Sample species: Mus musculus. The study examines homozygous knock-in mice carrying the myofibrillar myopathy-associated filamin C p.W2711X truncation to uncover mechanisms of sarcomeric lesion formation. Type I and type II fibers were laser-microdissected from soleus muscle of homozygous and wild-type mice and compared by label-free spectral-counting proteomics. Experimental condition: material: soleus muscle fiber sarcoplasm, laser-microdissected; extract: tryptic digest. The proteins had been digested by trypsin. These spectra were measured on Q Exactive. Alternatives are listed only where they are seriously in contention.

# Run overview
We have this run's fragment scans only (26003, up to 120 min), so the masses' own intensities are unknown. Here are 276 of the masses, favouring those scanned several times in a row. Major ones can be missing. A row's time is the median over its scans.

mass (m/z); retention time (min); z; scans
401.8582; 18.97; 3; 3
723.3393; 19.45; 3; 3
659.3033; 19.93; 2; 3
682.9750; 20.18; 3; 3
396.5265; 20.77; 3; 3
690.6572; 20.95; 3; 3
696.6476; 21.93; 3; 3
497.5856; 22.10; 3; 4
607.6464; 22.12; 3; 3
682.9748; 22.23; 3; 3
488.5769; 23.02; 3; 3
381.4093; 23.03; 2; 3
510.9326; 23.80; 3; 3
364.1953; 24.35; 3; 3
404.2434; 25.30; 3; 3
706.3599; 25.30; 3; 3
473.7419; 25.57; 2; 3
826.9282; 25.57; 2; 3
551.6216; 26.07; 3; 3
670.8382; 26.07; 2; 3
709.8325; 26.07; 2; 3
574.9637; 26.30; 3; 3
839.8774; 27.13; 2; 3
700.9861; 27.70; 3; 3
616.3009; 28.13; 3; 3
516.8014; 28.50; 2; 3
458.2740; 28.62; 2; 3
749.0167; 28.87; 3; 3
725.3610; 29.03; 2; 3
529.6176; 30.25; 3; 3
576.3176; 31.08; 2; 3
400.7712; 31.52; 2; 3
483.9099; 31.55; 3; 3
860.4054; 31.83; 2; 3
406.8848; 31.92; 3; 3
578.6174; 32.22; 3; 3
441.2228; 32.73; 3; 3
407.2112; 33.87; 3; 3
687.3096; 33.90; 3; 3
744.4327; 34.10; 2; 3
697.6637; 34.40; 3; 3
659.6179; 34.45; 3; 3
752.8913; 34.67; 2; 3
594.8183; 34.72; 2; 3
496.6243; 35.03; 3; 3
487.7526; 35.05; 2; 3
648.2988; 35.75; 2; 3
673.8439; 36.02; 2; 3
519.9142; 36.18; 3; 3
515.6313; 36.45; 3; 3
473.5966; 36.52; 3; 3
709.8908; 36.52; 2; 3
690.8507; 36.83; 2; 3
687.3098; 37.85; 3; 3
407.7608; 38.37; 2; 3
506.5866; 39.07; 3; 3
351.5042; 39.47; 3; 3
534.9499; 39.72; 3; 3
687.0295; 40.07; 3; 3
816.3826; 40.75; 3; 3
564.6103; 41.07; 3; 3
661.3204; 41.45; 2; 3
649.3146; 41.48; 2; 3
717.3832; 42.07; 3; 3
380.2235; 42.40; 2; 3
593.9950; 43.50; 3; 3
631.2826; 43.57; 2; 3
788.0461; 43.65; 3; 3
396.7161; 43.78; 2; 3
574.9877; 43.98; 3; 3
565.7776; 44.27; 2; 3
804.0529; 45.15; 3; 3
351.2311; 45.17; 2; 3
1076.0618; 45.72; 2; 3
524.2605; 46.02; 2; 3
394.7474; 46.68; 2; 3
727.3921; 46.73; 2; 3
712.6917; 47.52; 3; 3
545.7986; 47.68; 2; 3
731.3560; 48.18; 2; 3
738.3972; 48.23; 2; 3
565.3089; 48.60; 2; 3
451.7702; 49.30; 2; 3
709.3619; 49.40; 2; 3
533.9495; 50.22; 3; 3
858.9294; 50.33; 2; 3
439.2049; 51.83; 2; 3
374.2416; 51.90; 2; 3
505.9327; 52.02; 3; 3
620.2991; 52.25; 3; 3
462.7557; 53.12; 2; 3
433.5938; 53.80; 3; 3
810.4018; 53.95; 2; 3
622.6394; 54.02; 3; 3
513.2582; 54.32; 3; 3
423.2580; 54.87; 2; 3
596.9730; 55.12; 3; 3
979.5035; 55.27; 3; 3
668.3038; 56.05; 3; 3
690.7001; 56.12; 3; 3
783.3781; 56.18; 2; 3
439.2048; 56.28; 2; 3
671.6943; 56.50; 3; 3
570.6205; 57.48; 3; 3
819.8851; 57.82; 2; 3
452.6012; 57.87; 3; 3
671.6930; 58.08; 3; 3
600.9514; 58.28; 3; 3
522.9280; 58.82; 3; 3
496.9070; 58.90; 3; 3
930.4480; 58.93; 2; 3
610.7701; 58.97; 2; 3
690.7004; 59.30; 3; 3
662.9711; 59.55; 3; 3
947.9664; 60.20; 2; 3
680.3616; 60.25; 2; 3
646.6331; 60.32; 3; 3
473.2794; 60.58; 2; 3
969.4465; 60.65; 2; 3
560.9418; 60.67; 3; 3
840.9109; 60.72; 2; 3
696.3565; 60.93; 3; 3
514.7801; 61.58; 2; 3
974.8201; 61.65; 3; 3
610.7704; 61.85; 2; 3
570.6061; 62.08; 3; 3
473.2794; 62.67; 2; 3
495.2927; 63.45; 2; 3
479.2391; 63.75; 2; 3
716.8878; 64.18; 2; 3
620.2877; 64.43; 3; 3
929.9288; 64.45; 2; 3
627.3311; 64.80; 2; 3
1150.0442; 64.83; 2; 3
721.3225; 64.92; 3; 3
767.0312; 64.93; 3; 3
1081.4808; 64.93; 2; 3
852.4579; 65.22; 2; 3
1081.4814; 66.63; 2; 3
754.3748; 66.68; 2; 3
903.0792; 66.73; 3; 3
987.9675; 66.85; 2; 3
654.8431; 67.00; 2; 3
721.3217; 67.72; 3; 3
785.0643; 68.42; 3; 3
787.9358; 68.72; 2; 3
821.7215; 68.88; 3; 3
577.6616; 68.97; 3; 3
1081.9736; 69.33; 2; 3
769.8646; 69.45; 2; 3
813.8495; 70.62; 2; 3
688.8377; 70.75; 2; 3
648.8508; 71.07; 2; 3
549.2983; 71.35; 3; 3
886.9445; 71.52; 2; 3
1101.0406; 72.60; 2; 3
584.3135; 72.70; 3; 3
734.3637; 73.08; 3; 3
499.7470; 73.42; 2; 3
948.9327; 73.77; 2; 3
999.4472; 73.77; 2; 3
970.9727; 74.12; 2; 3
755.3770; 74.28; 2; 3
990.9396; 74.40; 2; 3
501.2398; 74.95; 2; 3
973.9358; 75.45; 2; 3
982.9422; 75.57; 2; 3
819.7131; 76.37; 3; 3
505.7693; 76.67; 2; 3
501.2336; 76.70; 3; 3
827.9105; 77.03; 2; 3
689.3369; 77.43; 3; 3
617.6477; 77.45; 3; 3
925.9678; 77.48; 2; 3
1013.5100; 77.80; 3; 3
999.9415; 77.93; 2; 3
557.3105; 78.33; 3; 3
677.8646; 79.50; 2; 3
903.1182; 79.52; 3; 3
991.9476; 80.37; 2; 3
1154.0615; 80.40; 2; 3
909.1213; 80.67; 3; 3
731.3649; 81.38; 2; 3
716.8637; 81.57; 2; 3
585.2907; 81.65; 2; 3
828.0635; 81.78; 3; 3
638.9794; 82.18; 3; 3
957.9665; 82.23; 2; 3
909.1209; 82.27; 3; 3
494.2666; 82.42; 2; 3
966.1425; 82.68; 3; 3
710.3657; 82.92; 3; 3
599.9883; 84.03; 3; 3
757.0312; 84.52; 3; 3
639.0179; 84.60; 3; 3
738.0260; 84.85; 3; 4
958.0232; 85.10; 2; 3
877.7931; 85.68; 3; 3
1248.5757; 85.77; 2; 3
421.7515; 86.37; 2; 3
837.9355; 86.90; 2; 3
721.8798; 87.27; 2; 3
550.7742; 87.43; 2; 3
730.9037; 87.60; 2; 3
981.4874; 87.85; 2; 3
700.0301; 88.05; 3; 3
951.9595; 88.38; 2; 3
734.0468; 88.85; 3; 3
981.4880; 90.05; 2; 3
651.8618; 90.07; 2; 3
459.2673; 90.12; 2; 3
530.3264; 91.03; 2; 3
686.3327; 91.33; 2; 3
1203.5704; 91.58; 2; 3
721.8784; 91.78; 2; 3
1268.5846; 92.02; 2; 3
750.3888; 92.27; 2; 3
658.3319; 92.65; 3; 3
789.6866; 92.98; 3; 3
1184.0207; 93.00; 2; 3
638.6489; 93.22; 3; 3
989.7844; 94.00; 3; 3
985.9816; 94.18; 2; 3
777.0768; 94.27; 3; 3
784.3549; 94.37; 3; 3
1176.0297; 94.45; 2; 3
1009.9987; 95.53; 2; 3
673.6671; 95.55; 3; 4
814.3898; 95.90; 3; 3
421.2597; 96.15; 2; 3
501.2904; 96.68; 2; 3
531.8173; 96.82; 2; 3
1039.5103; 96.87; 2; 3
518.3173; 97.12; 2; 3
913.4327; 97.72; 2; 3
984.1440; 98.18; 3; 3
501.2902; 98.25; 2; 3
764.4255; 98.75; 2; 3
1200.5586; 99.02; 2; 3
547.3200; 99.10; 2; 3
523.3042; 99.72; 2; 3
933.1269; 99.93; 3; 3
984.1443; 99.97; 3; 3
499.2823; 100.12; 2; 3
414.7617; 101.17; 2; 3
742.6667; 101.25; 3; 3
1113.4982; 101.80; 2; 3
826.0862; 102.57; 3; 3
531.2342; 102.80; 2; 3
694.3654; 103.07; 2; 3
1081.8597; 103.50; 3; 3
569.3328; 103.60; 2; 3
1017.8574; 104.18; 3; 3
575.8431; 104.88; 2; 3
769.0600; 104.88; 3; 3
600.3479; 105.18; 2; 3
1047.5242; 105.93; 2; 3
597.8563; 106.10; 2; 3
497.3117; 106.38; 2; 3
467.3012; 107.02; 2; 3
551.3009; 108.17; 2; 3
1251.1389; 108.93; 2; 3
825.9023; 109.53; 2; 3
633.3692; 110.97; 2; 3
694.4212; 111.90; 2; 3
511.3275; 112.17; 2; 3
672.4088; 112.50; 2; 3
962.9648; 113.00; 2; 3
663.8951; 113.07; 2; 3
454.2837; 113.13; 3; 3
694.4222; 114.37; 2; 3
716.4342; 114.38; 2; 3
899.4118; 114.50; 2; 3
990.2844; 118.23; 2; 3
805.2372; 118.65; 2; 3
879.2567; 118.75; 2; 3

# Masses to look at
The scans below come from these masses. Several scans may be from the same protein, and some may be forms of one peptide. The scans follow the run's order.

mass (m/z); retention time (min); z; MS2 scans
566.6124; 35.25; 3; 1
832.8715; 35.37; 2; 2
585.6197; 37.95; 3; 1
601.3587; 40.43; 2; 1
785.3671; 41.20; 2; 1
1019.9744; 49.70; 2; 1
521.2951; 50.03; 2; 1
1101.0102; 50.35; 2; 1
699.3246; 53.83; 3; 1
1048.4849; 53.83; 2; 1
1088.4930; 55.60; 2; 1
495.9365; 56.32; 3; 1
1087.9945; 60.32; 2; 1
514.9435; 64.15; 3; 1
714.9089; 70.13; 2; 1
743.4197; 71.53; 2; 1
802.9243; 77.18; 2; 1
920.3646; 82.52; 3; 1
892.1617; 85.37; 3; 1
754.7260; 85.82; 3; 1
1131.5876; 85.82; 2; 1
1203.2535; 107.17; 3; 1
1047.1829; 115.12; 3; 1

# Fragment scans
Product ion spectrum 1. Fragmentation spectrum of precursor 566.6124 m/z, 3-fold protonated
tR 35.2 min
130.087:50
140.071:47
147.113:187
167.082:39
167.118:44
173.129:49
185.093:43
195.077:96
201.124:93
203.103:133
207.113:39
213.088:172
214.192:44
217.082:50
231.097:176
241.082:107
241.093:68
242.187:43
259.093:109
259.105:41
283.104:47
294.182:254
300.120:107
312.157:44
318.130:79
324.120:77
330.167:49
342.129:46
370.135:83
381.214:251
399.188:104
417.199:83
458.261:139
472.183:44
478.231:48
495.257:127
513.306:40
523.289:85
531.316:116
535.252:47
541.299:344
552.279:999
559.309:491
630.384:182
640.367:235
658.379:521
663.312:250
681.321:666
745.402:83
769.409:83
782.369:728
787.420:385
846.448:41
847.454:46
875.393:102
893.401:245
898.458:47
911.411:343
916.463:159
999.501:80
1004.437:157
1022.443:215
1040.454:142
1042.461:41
Fragment ions: 147.113 is y1 | 294.182 is y2 | 381.214 is y3 | 495.257 is y4 | 552.279 is y5 | 681.321 is y6 | 782.369 is y7 | 911.411 is y8 | 1040.454 is y9 | 242.187 is b2 | 458.261 is b4 | 559.309 is b5 | 658.379 is b6 | 787.420 is b7 | 916.463 is b8 | 130.087 is y1-NH3 | 478.231 is y4-NH3 | 535.252 is y5-NH3 | 663.312 is y6-H2O | 893.401 is y8-H2O | 1022.443 is y9-H2O | 541.299 is b5-H2O | 640.367 is b6-H2O | 769.409 is b7-H2O | 898.458 is b8-H2O | 999.501 is b9-H2O | 214.192 is a2 | 531.316 is a5 | 630.384 is a6 | 173.129 is LS-CO internal | 201.124 is LS internal | 203.103 is ET-CO internal | 213.088 is ET-H2O internal | 217.082 is SE internal | 231.097 is ET internal | 241.082 is EE-H2O internal | 241.093 is GNS-H2O internal | 259.093 is EE internal | 259.105 is GNS internal | 300.120 is SET-H2O internal | 312.157 is LSE-H2O internal | 318.130 is SET internal | 330.167 is LSE internal | 417.199 is SETV internal
Proposed peptides:
1. KLSETVEETEGNSFK, 99%
Source protein: Titin (Ttn, A2ASS6)

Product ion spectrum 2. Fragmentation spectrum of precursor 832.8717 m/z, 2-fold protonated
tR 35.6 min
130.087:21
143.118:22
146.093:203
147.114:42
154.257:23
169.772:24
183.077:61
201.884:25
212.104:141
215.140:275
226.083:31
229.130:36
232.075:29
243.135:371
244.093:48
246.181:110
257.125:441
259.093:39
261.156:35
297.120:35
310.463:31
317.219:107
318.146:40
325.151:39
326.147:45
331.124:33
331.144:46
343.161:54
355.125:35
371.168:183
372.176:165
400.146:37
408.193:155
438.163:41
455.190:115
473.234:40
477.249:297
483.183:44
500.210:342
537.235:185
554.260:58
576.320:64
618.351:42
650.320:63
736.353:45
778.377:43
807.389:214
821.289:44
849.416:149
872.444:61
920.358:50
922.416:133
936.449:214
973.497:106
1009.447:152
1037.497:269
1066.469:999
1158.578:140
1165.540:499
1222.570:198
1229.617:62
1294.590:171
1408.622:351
Fragment ions: 147.114 is y1 | 246.181 is y2 | 317.219 is y3 | 477.249 is y4 | 576.320 is y5 | 736.353 is y6 | 807.389 is y7 | 922.416 is y8 | 1009.447 is y9 | 1066.469 is y10 | 1165.540 is y11 | 1294.590 is y12 | 1408.622 is y13 | 257.125 is b2 | 371.168 is b3 | 500.210 is b4 | 130.087 is y1-NH3 | 483.183 is b4-NH3 | 229.130 is a2 | 226.083 is NE-H2O internal | 232.075 is AC[+57.0215] internal | 244.093 is NE internal | 325.151 is NEV-H2O internal | 331.124 is GSDA internal | 331.144 is AC[+57.0215]V internal | 343.161 is NEV internal
Proposed peptides:
1. [+57.0215]-AQNEVGSDAC[+57.0215]VC[+57.0215]AVK, 60%
Source protein: Titin (Ttn, A2ASS6), if the peptide is right

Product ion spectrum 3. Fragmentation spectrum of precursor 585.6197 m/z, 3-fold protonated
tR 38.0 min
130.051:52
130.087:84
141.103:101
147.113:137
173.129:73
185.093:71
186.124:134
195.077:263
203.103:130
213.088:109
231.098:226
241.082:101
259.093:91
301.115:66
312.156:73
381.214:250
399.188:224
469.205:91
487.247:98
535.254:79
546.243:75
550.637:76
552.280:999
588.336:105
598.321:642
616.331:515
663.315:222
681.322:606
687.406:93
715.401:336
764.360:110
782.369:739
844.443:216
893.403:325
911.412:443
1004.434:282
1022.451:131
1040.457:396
Relative to scan 1, the neutral mass is about 57.02 Da heavier. Recurring here: that scan's y1, y3, y5, y6, y7, y8 and y9. Shifted by that mass: scan 1's b5 to 616.331, b6 to 715.401, b7 to 844.443.
Fragment ions: 147.113 is y1 | 381.214 is y3 | 552.280 is y5 | 681.322 is y6 | 782.369 is y7 | 911.412 is y8 | 1040.457 is y9 | 186.124 is b1 | 616.331 is b5 | 715.401 is b6 | 844.443 is b7 | 487.247 is b8²⁺ | 130.087 is y1-NH3 | 535.254 is y5-NH3 | 663.315 is y6-H2O | 764.360 is y7-H2O | 893.403 is y8-H2O | 1022.451 is y9-H2O | 141.103 is b2-H2O²⁺ | 598.321 is b5-H2O | 588.336 is a5 | 687.406 is a6 | 203.103 is ET-CO internal | 213.088 is ET-H2O internal | 231.098 is ET internal | 241.082 is EE-H2O internal | 259.093 is EE internal | 301.115 is EGN internal
Proposed peptides:
1. [+57.0215]-KLSETVEETEGNSFK, 85%
Source protein: Titin (Ttn, A2ASS6)

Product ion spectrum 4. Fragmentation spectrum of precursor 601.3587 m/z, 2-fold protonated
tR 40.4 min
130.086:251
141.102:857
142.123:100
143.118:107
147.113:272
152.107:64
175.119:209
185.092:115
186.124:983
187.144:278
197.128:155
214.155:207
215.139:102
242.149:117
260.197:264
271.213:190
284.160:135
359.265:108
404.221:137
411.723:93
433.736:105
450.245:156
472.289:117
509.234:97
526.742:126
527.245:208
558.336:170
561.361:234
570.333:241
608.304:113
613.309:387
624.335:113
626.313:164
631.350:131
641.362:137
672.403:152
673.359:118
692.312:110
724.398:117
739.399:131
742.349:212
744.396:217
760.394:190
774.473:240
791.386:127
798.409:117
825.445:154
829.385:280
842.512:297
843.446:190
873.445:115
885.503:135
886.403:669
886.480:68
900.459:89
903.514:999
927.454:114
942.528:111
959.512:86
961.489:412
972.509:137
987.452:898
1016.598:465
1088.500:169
Fragment ions: 147.113 is y1 | 260.197 is y2 | 359.265 is y3 | 561.361 is y5 | 774.473 is y7 | 903.514 is y8 | 1016.598 is y9 | 186.124 is b1 | 641.362 is b5 | 942.528 is b8 | 130.086 is y1-NH3 | 885.503 is y8-H2O | 886.480 is y8-NH3 | 624.335 is b5-NH3 | 724.398 is b6-H2O | 825.445 is b7-H2O | 271.213 is a2
Proposed peptides:
1. [+57.0215]-KIENVTTVLK, 65%
2. K[+57.0215]IENVTTVLK, 25%
The doubt is over which residue is modified.
Source protein: Titin (Ttn, A2ASS6)

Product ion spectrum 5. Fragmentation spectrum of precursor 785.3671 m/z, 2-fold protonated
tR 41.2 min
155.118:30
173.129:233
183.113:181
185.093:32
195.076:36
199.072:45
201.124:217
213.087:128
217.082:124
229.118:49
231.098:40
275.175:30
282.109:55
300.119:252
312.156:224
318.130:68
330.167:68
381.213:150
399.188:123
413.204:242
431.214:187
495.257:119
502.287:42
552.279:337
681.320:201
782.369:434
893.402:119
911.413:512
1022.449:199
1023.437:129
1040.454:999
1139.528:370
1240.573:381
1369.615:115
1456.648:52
Against scan 1, the neutral mass is about 128.10 Da lighter. Recurring here: scan 1's y3, y4, y5, y6, y7, y8 and y9. Moved by the same mass: scan 1's b4 to 330.167 (b3 here), b5 to 431.214 (b4 here).
Fragment ions: 381.213 is y3 | 495.257 is y4 | 552.279 is y5 | 681.320 is y6 | 782.369 is y7 | 911.413 is y8 | 1040.454 is y9 | 1139.528 is y10 | 1240.573 is y11 | 1369.615 is y12 | 1456.648 is y13 | 201.124 is b2 | 330.167 is b3 | 431.214 is b4 | 893.402 is y8-H2O | 1022.449 is y9-H2O | 1023.437 is y9-NH3 | 183.113 is b2-H2O | 312.156 is b3-H2O | 413.204 is b4-H2O | 173.129 is a2 | 199.072 is SE-H2O internal | 213.087 is ET-H2O internal | 217.082 is SE internal | 229.118 is VE internal | 231.098 is ET internal | 300.119 is SET-H2O internal | 318.130 is SET internal
Proposed peptides:
1. LSETVEETEGNSFK, 99%
Source protein: Titin (Ttn, A2ASS6)

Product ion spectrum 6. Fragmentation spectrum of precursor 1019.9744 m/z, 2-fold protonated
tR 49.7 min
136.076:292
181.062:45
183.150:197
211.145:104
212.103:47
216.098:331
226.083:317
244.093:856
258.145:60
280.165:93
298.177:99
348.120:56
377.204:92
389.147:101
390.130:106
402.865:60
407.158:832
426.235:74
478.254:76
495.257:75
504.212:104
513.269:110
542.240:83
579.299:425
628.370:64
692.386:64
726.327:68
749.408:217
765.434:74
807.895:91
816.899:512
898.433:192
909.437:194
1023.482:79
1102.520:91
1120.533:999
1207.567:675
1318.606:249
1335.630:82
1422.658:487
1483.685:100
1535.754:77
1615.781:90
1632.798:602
Fragment ions: 377.204 is y3 | 478.254 is y4 | 579.299 is y5 | 692.386 is y6 | 749.408 is y7 | 909.437 is y8 | 1023.482 is y9 | 1120.533 is y10 | 1207.567 is y11 | 1335.630 is y12 | 1422.658 is y13 | 1535.754 is y14 | 1632.798 is y15 | 816.899 is y15²⁺ | 898.433 is y16²⁺ | 244.093 is b2 | 407.158 is b3 | 504.212 is b4 | 258.145 is y2-H2O | 1102.520 is y10-H2O | 1318.606 is y12-NH3 | 1615.781 is y15-NH3 | 807.895 is y15-H2O²⁺ | 226.083 is b2-H2O | 389.147 is b3-H2O | 390.130 is b3-NH3 | 216.098 is a2 | 183.150 is PL-CO internal | 211.145 is PL internal | 212.103 is PN internal | 280.165 is PLS-H2O internal | 298.177 is PLS internal | 426.235 is PLSQ internal | 513.269 is PLSQS internal | 542.240 is PNC[+57.0215]GI internal | 136.076 is Imm-Y
Proposed peptides:
1. NEYPLSQSPNC[+57.0215]GITTTEK, 99%
Source protein: Titin (Ttn, A2ASS6)

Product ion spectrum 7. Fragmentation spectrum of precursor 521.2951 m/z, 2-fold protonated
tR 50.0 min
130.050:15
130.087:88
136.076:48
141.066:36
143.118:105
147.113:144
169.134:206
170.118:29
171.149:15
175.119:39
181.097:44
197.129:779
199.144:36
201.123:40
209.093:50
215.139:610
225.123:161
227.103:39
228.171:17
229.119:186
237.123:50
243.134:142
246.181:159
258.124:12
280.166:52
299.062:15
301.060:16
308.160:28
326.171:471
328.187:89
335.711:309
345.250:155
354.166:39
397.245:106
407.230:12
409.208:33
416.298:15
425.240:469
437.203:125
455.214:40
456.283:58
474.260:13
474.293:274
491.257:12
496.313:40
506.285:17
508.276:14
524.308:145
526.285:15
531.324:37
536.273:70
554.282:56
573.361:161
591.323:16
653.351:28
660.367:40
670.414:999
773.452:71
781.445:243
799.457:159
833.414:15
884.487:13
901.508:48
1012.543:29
Fragment ions: 147.113 is y1 | 246.181 is y2 | 345.250 is y3 | 474.293 is y4 | 573.361 is y5 | 670.414 is y6 | 335.711 is y6²⁺ | 799.457 is y7 | 243.134 is b2 | 130.087 is y1-NH3 | 228.171 is y2-H2O | 456.283 is y4-H2O | 781.445 is y7-H2O | 225.123 is b2-H2O | 354.166 is b3-H2O | 215.139 is a2 | 169.134 is PV-CO internal | 171.149 is VV-CO internal | 197.129 is PV internal | 199.144 is VV internal | 201.123 is VE-CO internal | 209.093 is EP-H2O internal | 227.103 is EP internal | 229.119 is VE internal | 308.160 is EPV-H2O internal | 326.171 is EPV internal | 328.187 is VEV internal | 425.240 is PVEV internal | 455.214 is EPVE internal | 524.308 is PVEVV internal
Proposed peptides:
1. ELEPVEVVK, 99%
Source protein: Titin (Ttn, A2ASS6)

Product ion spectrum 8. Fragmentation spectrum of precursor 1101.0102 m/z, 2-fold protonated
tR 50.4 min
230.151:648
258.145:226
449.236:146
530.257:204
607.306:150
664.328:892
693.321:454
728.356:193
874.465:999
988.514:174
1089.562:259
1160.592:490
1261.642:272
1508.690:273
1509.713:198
Fragment ions: 449.236 is y5 | 607.306 is y7 | 664.328 is y8 | 874.465 is y10 | 988.514 is y11 | 1089.562 is y12 | 1160.592 is y13 | 1261.642 is y14 | 1508.690 is y16 | 258.145 is b2 | 530.257 is b5 | 693.321 is b6 | 230.151 is a2
Proposed peptides:
1. [+57.0215]-SLSGQYSC[+57.0215]TATNPIGSASSGAK, 70%
Source protein: Titin (Ttn, A2ASS6), if the peptide is right

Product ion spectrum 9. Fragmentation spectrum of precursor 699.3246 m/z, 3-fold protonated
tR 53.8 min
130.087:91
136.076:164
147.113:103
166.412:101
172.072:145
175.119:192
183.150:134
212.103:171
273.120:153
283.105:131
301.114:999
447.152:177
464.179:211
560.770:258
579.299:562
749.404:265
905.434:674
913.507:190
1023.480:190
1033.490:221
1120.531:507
Fragment ions: 147.113 is y1 | 579.299 is y5 | 749.404 is y7 | 1023.480 is y9 | 1120.531 is y10 | 560.770 is y10²⁺ | 172.072 is b1 | 301.114 is b2 | 464.179 is b3 | 130.087 is y1-NH3 | 283.105 is b2-H2O | 447.152 is b3-NH3 | 273.120 is a2 | 212.103 is PN internal | 136.076 is Imm-Y
Proposed peptides:
1. [+57.0215]-NEYPLSQSPNC[+57.0215]GITTTEK, 35%
Source protein: Titin (Ttn, A2ASS6), if the peptide is right

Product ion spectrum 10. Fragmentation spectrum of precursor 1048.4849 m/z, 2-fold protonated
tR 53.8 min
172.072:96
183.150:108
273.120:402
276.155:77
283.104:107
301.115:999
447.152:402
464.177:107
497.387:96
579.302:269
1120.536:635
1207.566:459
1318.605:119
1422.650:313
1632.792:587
Fragment ions: 276.155 is y2 | 579.302 is y5 | 1120.536 is y10 | 1207.566 is y11 | 1422.650 is y13 | 1632.792 is y15 | 172.072 is b1 | 301.115 is b2 | 464.177 is b3 | 1318.605 is y12-NH3 | 283.104 is b2-H2O | 447.152 is b3-NH3 | 273.120 is a2
Proposed peptides:
1. [+57.0215]-NEYPLSQSPNC[+57.0215]GITTTEK, 35%
Source protein: Titin (Ttn, A2ASS6), if the peptide is right

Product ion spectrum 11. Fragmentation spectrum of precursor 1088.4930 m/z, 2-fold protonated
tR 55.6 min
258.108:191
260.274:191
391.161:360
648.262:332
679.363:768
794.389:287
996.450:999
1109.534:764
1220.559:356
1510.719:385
Fragment ions: 679.363 is y7 | 794.389 is y8 | 996.450 is y10 | 1109.534 is y11 | 1510.719 is y14 | 258.108 is b3 | 1220.559 is y12-NH3 | 648.262 is b7-H2O
Proposed peptides:
1. AADSGTYIC[+57.0215]QLSN[+0.9840]DVGTTSSK, 90%
Source protein: Titin (Ttn, A2ASS6)

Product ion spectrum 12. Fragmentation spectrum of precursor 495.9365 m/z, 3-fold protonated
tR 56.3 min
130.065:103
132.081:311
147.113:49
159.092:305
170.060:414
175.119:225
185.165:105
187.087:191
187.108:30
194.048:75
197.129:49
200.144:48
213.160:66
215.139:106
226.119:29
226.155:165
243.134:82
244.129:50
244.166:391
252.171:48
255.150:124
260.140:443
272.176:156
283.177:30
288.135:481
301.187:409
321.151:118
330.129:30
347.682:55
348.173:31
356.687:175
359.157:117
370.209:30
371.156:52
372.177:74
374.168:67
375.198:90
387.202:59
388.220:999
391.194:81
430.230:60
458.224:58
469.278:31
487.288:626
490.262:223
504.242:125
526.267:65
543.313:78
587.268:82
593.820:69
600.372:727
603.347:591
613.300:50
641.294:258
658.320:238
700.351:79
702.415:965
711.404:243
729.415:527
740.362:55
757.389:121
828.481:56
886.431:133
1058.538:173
Fragment ions: 147.113 is y1 | 244.166 is y2 | 301.187 is y3 | 388.220 is y4 | 487.288 is y5 | 600.372 is y6 | 729.415 is y7 | 828.481 is y8 | 1058.538 is y10 | 593.820 is y11²⁺ | 658.320 is b5 | 757.389 is b6 | 886.431 is b7 | 226.155 is y2-H2O | 283.177 is y3-H2O | 370.209 is y4-H2O | 469.278 is y5-H2O | 711.404 is y7-H2O | 526.267 is b4-NH3 | 641.294 is b5-NH3 | 321.151 is b5-NH3²⁺ | 740.362 is b6-NH3 | 272.176 is a2 | 490.262 is prec-NH3³⁺ | 185.165 is LV-CO internal | 187.108 is VS internal | 213.160 is LV internal | 215.139 is EL-CO internal | 243.134 is EL internal | 244.129 is KD internal | 330.129 is DDV internal | 359.157 is KDD internal | 458.224 is KDDV internal | 159.092 is Imm-W
Proposed peptides:
1. WLKDDVELVSGPK, 99%
Source protein: Titin (Ttn, A2ASS6)
Probably co-isolated: TWVLVTDR/2 at m/z 495.28, with 175.119 is y1 | 288.135 is b2 | 387.202 is b3 | 391.194 is y3 | 603.347 is y5 | 702.415 is y6

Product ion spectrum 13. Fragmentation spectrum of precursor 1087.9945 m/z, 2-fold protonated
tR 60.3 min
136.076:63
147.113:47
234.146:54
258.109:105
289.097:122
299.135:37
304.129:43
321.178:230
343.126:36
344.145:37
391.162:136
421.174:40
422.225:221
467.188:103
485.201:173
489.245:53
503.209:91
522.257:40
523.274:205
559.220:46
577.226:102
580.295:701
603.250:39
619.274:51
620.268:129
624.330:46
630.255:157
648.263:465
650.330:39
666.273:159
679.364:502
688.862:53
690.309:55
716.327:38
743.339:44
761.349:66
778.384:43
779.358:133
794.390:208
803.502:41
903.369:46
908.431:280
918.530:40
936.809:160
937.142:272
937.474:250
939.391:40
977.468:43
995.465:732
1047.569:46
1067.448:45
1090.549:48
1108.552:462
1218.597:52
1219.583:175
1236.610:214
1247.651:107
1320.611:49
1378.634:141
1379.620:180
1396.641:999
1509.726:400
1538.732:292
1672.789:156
Relative to scan 11, the neutral mass is about 1.00 Da lighter. Recurring here: that scan's b3, y7 and y8. Shifted by that mass: scan 11's y10 to 995.465, y11 to 1108.552, y14 to 1509.726.
Fragment ions: 147.113 is y1 | 234.146 is y2 | 321.178 is y3 | 422.225 is y4 | 523.274 is y5 | 580.295 is y6 | 679.364 is y7 | 794.390 is y8 | 908.431 is y9 | 995.465 is y10 | 1108.552 is y11 | 1236.610 is y12 | 1396.641 is y13 | 1509.726 is y14 | 1672.789 is y15 | 258.109 is b3 | 503.209 is b6 | 666.273 is b7 | 779.358 is b8 | 939.391 is b9 | 1067.448 is b10 | 1090.549 is y11-H2O | 1218.597 is y12-H2O | 1219.583 is y12-NH3 | 1378.634 is y13-H2O | 1379.620 is y13-NH3 | 690.309 is y13-NH3²⁺ | 485.201 is b6-H2O | 648.263 is b7-H2O | 761.349 is b8-H2O | 289.097 is C[+57.0215]Q internal | 136.076 is Imm-Y
Proposed peptides:
1. AADSGTYIC[+57.0215]QLSNDVGTTSSK, 99%
Source protein: Titin (Ttn, A2ASS6)

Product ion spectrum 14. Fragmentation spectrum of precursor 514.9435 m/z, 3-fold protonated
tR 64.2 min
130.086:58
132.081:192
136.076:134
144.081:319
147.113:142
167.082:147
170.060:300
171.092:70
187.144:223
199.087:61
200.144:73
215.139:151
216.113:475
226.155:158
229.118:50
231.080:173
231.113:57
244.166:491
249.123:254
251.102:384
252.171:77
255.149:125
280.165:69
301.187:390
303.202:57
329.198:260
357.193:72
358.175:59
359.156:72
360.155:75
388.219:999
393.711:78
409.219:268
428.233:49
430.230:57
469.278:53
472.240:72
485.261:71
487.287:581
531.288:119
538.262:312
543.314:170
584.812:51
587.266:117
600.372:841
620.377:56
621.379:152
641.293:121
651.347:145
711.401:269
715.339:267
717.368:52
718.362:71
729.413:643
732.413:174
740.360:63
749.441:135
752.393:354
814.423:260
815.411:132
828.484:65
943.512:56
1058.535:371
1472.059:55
Relative to scan 12, this peptide measures about 57.02 Da heavier. Shared peaks include that scan's y2, y3, y4, y5, y6, y7, y8 and y10. Moved by the same mass: that scan's b5 to 715.339.
Fragment ions: 147.113 is y1 | 244.166 is y2 | 301.187 is y3 | 388.219 is y4 | 487.287 is y5 | 600.372 is y6 | 729.413 is y7 | 828.484 is y8 | 943.512 is y9 | 1058.535 is y10 | 357.193 is b2 | 715.339 is b5 | 358.175 is b5²⁺ | 130.086 is y1-NH3 | 226.155 is y2-H2O | 469.278 is y5-H2O | 711.401 is y7-H2O | 584.812 is y11-H2O²⁺ | 216.113 is a1 | 329.198 is a2 | 229.118 is VE internal | 359.156 is KDD internal | 472.240 is LKDD internal
Proposed peptides:
1. [+57.0215]-WLKDDVELVSGPK, 70%
Source protein: Titin (Ttn, A2ASS6), if the peptide is right

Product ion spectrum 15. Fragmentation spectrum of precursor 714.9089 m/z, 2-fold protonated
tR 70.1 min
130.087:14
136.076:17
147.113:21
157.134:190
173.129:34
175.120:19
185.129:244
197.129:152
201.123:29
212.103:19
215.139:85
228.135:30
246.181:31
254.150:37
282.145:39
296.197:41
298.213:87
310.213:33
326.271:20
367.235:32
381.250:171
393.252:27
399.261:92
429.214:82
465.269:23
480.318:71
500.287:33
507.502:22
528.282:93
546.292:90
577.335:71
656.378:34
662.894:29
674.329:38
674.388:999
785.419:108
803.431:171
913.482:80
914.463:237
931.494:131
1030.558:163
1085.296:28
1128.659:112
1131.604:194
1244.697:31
Fragment ions: 147.113 is y1 | 246.181 is y2 | 393.252 is y3 | 577.335 is y5 | 674.388 is y6 | 803.431 is y7 | 931.494 is y8 | 1030.558 is y9 | 1131.604 is y10 | 1244.697 is y11 | 185.129 is b2 | 298.213 is b3 | 399.261 is b4 | 130.087 is y1-NH3 | 656.378 is y6-H2O | 785.419 is y7-H2O | 913.482 is y8-H2O | 914.463 is y8-NH3 | 381.250 is b4-H2O | 480.318 is b5-H2O | 157.134 is a2 | 173.129 is TV-CO internal | 197.129 is LT-H2O internal | 201.123 is TV internal | 215.139 is LT internal | 228.135 is VQ internal | 282.145 is PPS internal | 429.214 is PPSF internal | 528.282 is PPSFV internal
Proposed peptides:
1. ALLTVQEPPSFVK, 99%
Source protein: Titin (Ttn, A2ASS6)

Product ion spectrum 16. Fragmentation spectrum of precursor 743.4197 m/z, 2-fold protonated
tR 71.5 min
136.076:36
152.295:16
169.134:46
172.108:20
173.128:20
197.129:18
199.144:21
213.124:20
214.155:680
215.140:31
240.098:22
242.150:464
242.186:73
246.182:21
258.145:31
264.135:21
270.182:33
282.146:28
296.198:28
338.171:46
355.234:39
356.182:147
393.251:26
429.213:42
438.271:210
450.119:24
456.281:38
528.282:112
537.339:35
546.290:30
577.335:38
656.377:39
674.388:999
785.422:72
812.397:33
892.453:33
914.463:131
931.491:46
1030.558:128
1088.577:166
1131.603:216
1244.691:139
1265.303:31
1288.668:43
Against scan 15, the neutral mass is about 57.02 Da heavier. The peaks in common include that scan's y2, y3, y5, y6, y8, y9, y10 and y11. Moved by the same mass: that scan's b2 to 242.150, b3 to 355.234, b4 to 456.281.
Fragment ions: 246.182 is y2 | 393.251 is y3 | 577.335 is y5 | 674.388 is y6 | 931.491 is y8 | 1030.558 is y9 | 1131.603 is y10 | 1244.691 is y11 | 242.150 is b2 | 355.234 is b3 | 456.281 is b4 | 656.377 is y6-H2O | 785.422 is y7-H2O | 914.463 is y8-NH3 | 438.271 is b4-H2O | 537.339 is b5-H2O | 214.155 is a2 | 197.129 is LT-H2O internal | 215.140 is LT internal | 264.135 is PPS-H2O internal | 282.146 is PPS internal | 429.213 is PPSF internal | 528.282 is PPSFV internal
Proposed peptides:
1. [+57.0215]-ALLTVQEPPSFVK, 70%
Source protein: Titin (Ttn, A2ASS6), if the peptide is right

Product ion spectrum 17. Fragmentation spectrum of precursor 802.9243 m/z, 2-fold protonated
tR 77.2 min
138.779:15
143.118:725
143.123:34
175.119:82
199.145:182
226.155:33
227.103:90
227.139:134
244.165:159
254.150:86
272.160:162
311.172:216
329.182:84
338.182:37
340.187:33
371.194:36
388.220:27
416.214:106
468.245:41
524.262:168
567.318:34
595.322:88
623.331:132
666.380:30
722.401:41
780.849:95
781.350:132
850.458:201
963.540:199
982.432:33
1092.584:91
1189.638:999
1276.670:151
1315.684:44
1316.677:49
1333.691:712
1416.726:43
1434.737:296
Fragment ions: 175.119 is y1 | 338.182 is y2 | 524.262 is y3 | 623.331 is y4 | 722.401 is y5 | 850.458 is y6 | 963.540 is y7 | 1092.584 is y8 | 1189.638 is y9 | 595.322 is y9²⁺ | 1276.670 is y10 | 1333.691 is y11 | 1434.737 is y12 | 272.160 is b2 | 329.182 is b3 | 416.214 is b4 | 1315.684 is y11-H2O | 1416.726 is y12-H2O | 254.150 is b2-H2O | 311.172 is b3-H2O | 143.118 is a1 | 244.165 is a2 | 388.220 is a4 | 199.145 is VV internal | 227.103 is PE internal | 340.187 is PEI internal | 371.194 is EIQ internal | 468.245 is PEIQ internal | 567.318 is PEIQV internal | 666.380 is PEIQVV internal | 1316.677 is y11-H2O+i
Proposed peptides:
1. [+57.0215]-ITGSPEIQVVWYR, 55%
Source protein: Titin (Ttn, A2ASS6), if the peptide is right

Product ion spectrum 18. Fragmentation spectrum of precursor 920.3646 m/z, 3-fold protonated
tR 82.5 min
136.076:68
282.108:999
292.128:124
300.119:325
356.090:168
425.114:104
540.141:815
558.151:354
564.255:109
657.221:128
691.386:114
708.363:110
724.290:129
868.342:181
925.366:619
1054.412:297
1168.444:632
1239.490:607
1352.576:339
Fragment ions: 564.255 is y5 | 724.290 is y6 | 868.342 is y8 | 925.366 is y9 | 1054.412 is y10 | 1168.444 is y11 | 1239.490 is y12 | 1352.576 is y13 | 356.090 is b3 | 558.151 is b5 | 657.221 is b6 | 425.114 is b4-H2O | 540.141 is b5-H2O | 282.108 is DPS-H2O internal | 292.128 is YQ internal | 300.119 is DPS internal | 136.076 is Imm-Y
Proposed peptides:
1. C[+39.9949]DPSDVGEYQC[+57.0215]IIANEGGSC[+57.0215]AC[+57.0215]SAR, 35%
Source protein: Titin (Ttn, A2ASS6), if the peptide is right

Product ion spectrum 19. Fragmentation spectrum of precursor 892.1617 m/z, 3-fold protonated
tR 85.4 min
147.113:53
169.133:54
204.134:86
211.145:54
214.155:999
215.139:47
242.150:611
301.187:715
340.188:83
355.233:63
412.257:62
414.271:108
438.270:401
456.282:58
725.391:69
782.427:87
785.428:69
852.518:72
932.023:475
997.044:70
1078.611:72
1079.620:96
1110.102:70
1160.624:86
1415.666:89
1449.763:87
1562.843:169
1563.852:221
Fragment ions: 147.113 is y1 | 204.134 is y2 | 301.187 is y3 | 414.271 is y4 | 852.518 is y8 | 1078.611 is y10 | 932.023 is y17²⁺ | 1110.102 is y20²⁺ | 1160.624 is y21²⁺ | 242.150 is b2 | 355.233 is b3 | 456.282 is b4 | 438.270 is b4-H2O | 214.155 is a2 | 211.145 is PL internal | 215.139 is LT internal | 340.188 is EPL internal | 1079.620 is y10+i
Proposed peptides:
1. [+57.0215]-ALLTVQEPPSFVKEPEPLEVLPGK, 40%
Source protein: Titin (Ttn, A2ASS6), if the peptide is right

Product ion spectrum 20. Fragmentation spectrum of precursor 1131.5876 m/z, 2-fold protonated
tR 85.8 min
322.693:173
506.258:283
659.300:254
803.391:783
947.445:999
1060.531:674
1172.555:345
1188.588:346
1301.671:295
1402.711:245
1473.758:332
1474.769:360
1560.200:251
Fragment ions: 506.258 is y5 | 803.391 is y8 | 947.445 is y10 | 1060.531 is y11 | 1188.588 is y12 | 1301.671 is y13 | 1402.711 is y14 | 1473.758 is y15 | 659.300 is b6-NH3 | 1474.769 is y15+i
Proposed peptides:
1. ISFVDNIATLQLGSPEASQSGK, 90%
Source protein: Titin (Ttn, A2ASS6)

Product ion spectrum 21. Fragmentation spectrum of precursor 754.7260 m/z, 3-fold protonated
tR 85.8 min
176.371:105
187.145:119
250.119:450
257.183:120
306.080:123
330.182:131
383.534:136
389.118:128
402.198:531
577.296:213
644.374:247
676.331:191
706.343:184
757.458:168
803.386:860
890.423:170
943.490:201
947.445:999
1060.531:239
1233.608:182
The same neutral mass as scan 20, in a different charge state and at about the same time. The peaks in common include scan 20's y8, y10 and y11.
Fragment ions: 577.296 is y6 | 706.343 is y7 | 803.386 is y8 | 402.198 is y8²⁺ | 890.423 is y9 | 947.445 is y10 | 1060.531 is y11 | 676.331 is b6 | 330.182 is b3-H2O | 943.490 is b9-H2O
Proposed peptides:
1. ISFVDNIATLQLGSPEASQSGK, 90%
Source protein: Titin (Ttn, A2ASS6)

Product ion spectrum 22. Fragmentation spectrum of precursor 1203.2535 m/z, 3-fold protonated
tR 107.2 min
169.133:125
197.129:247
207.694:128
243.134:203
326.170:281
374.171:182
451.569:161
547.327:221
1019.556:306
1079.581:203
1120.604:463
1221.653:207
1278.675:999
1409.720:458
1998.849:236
Fragment ions: 547.327 is y4 | 1019.556 is y8 | 1120.604 is y9 | 1221.653 is y10 | 1278.675 is y11 | 1409.720 is y12 | 243.134 is b2 | 169.133 is PV-CO internal | 197.129 is PV internal | 326.170 is EPV internal | 374.171 is PFE internal
Proposed peptides:
1. ELEPVEVVKDSDVELEC[+57.0215]EVMGTTPFEVTWLK, 60%
Source protein: Titin (Ttn, A2ASS6), if the peptide is right

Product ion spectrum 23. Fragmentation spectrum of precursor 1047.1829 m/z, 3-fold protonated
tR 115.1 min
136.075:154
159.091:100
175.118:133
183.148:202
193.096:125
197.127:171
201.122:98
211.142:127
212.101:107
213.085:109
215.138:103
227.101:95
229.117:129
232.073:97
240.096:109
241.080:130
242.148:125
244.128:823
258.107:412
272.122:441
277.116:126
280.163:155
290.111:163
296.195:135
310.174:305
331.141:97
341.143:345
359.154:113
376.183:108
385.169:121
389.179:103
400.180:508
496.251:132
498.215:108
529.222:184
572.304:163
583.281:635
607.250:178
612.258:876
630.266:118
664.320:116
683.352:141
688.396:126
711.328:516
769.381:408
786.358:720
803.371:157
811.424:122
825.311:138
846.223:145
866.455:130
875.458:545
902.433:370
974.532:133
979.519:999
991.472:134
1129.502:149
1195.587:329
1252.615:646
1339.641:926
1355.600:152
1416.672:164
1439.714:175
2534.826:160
Fragment ions: 310.174 is y2 | 496.251 is y3 | 583.281 is y4 | 769.381 is y6 | 979.519 is y8 | 1195.587 is y10 | 1252.615 is y11 | 1339.641 is y12 | 272.122 is b2 | 400.180 is b3 | 529.222 is b4 | 630.266 is b5 | 786.358 is b7 | 612.258 is b5-H2O | 711.328 is b6-H2O | 244.128 is a2 | 183.148 is LP-CO internal | 197.127 is PV internal | 201.122 is TV internal | 211.142 is LP internal | 227.101 is EP internal | 232.073 is C[+57.0215]A internal | 240.096 is QE-H2O internal | 258.107 is QE internal | 277.116 is FE internal | 296.195 is PVV internal | 331.141 is C[+57.0215]AV internal | 341.143 is QET-H2O internal | 359.154 is QET internal | 376.183 is VFE internal | 572.304 is PVVFE internal | 136.075 is Imm-Y | 159.091 is Imm-W
Proposed peptides:
1. [+57.0215]-DVQETVGLPVVFEC[+57.0215]AVSGSEPISVSWYK, 40%
Source protein: Titin (Ttn, A2ASS6), if the peptide is right

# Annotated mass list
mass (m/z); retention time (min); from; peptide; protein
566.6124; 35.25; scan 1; KLSETVEETEGNSFK; Ttn
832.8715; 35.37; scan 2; [+57.0215]-AQNEVGSDAC[+57.0215]VC[+57.0215]AVK (uncertain); Ttn, if the peptide is right
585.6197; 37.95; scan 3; [+57.0215]-KLSETVEETEGNSFK; Ttn
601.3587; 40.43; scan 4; [+57.0215]-KIENVTTVLK (site uncertain); Ttn
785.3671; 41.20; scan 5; LSETVEETEGNSFK; Ttn
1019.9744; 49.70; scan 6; NEYPLSQSPNC[+57.0215]GITTTEK; Ttn
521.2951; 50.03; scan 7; ELEPVEVVK; Ttn
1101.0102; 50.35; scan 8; [+57.0215]-SLSGQYSC[+57.0215]TATNPIGSASSGAK (uncertain); Ttn, if the peptide is right
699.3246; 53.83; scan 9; [+57.0215]-NEYPLSQSPNC[+57.0215]GITTTEK (only a guess); Ttn, if the peptide is right
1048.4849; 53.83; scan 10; [+57.0215]-NEYPLSQSPNC[+57.0215]GITTTEK (only a guess); Ttn, if the peptide is right
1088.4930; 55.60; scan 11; AADSGTYIC[+57.0215]QLSN[+0.9840]DVGTTSSK; Ttn
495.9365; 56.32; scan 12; WLKDDVELVSGPK; Ttn
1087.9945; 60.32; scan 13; AADSGTYIC[+57.0215]QLSNDVGTTSSK; Ttn
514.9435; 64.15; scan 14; [+57.0215]-WLKDDVELVSGPK (uncertain); Ttn, if the peptide is right
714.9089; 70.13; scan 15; ALLTVQEPPSFVK; Ttn
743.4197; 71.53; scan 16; [+57.0215]-ALLTVQEPPSFVK (uncertain); Ttn, if the peptide is right
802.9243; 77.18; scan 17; [+57.0215]-ITGSPEIQVVWYR (uncertain); Ttn, if the peptide is right
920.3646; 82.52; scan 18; C[+39.9949]DPSDVGEYQC[+57.0215]IIANEGGSC[+57.0215]AC[+57.0215]SAR (only a guess); Ttn, if the peptide is right
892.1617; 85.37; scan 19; [+57.0215]-ALLTVQEPPSFVKEPEPLEVLPGK (only a guess); Ttn, if the peptide is right
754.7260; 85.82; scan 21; ISFVDNIATLQLGSPEASQSGK; Ttn
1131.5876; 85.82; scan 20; ISFVDNIATLQLGSPEASQSGK; Ttn
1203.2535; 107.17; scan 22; ELEPVEVVKDSDVELEC[+57.0215]EVMGTTPFEVTWLK (uncertain); Ttn, if the peptide is right
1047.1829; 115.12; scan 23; [+57.0215]-DVQETVGLPVVFEC[+57.0215]AVSGSEPISVSWYK (only a guess); Ttn, if the peptide is right

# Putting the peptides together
- Scans 1, 3, 4, 5, 6, 7, 11, 12, 13, 15, 20 and 21: 9 peptides of Titin (Ttn, A2ASS6). These scans cover residues 5720-5740, 5848-5856, 5941-5950, 6251-6263, 6773-6785, 7488-7509, 7851-7868 and 9142-9156 of its 35213 residues. Scans 2, 8, 9, 10, 14, 16, 17, 18, 19, 22 and 23 may belong here too.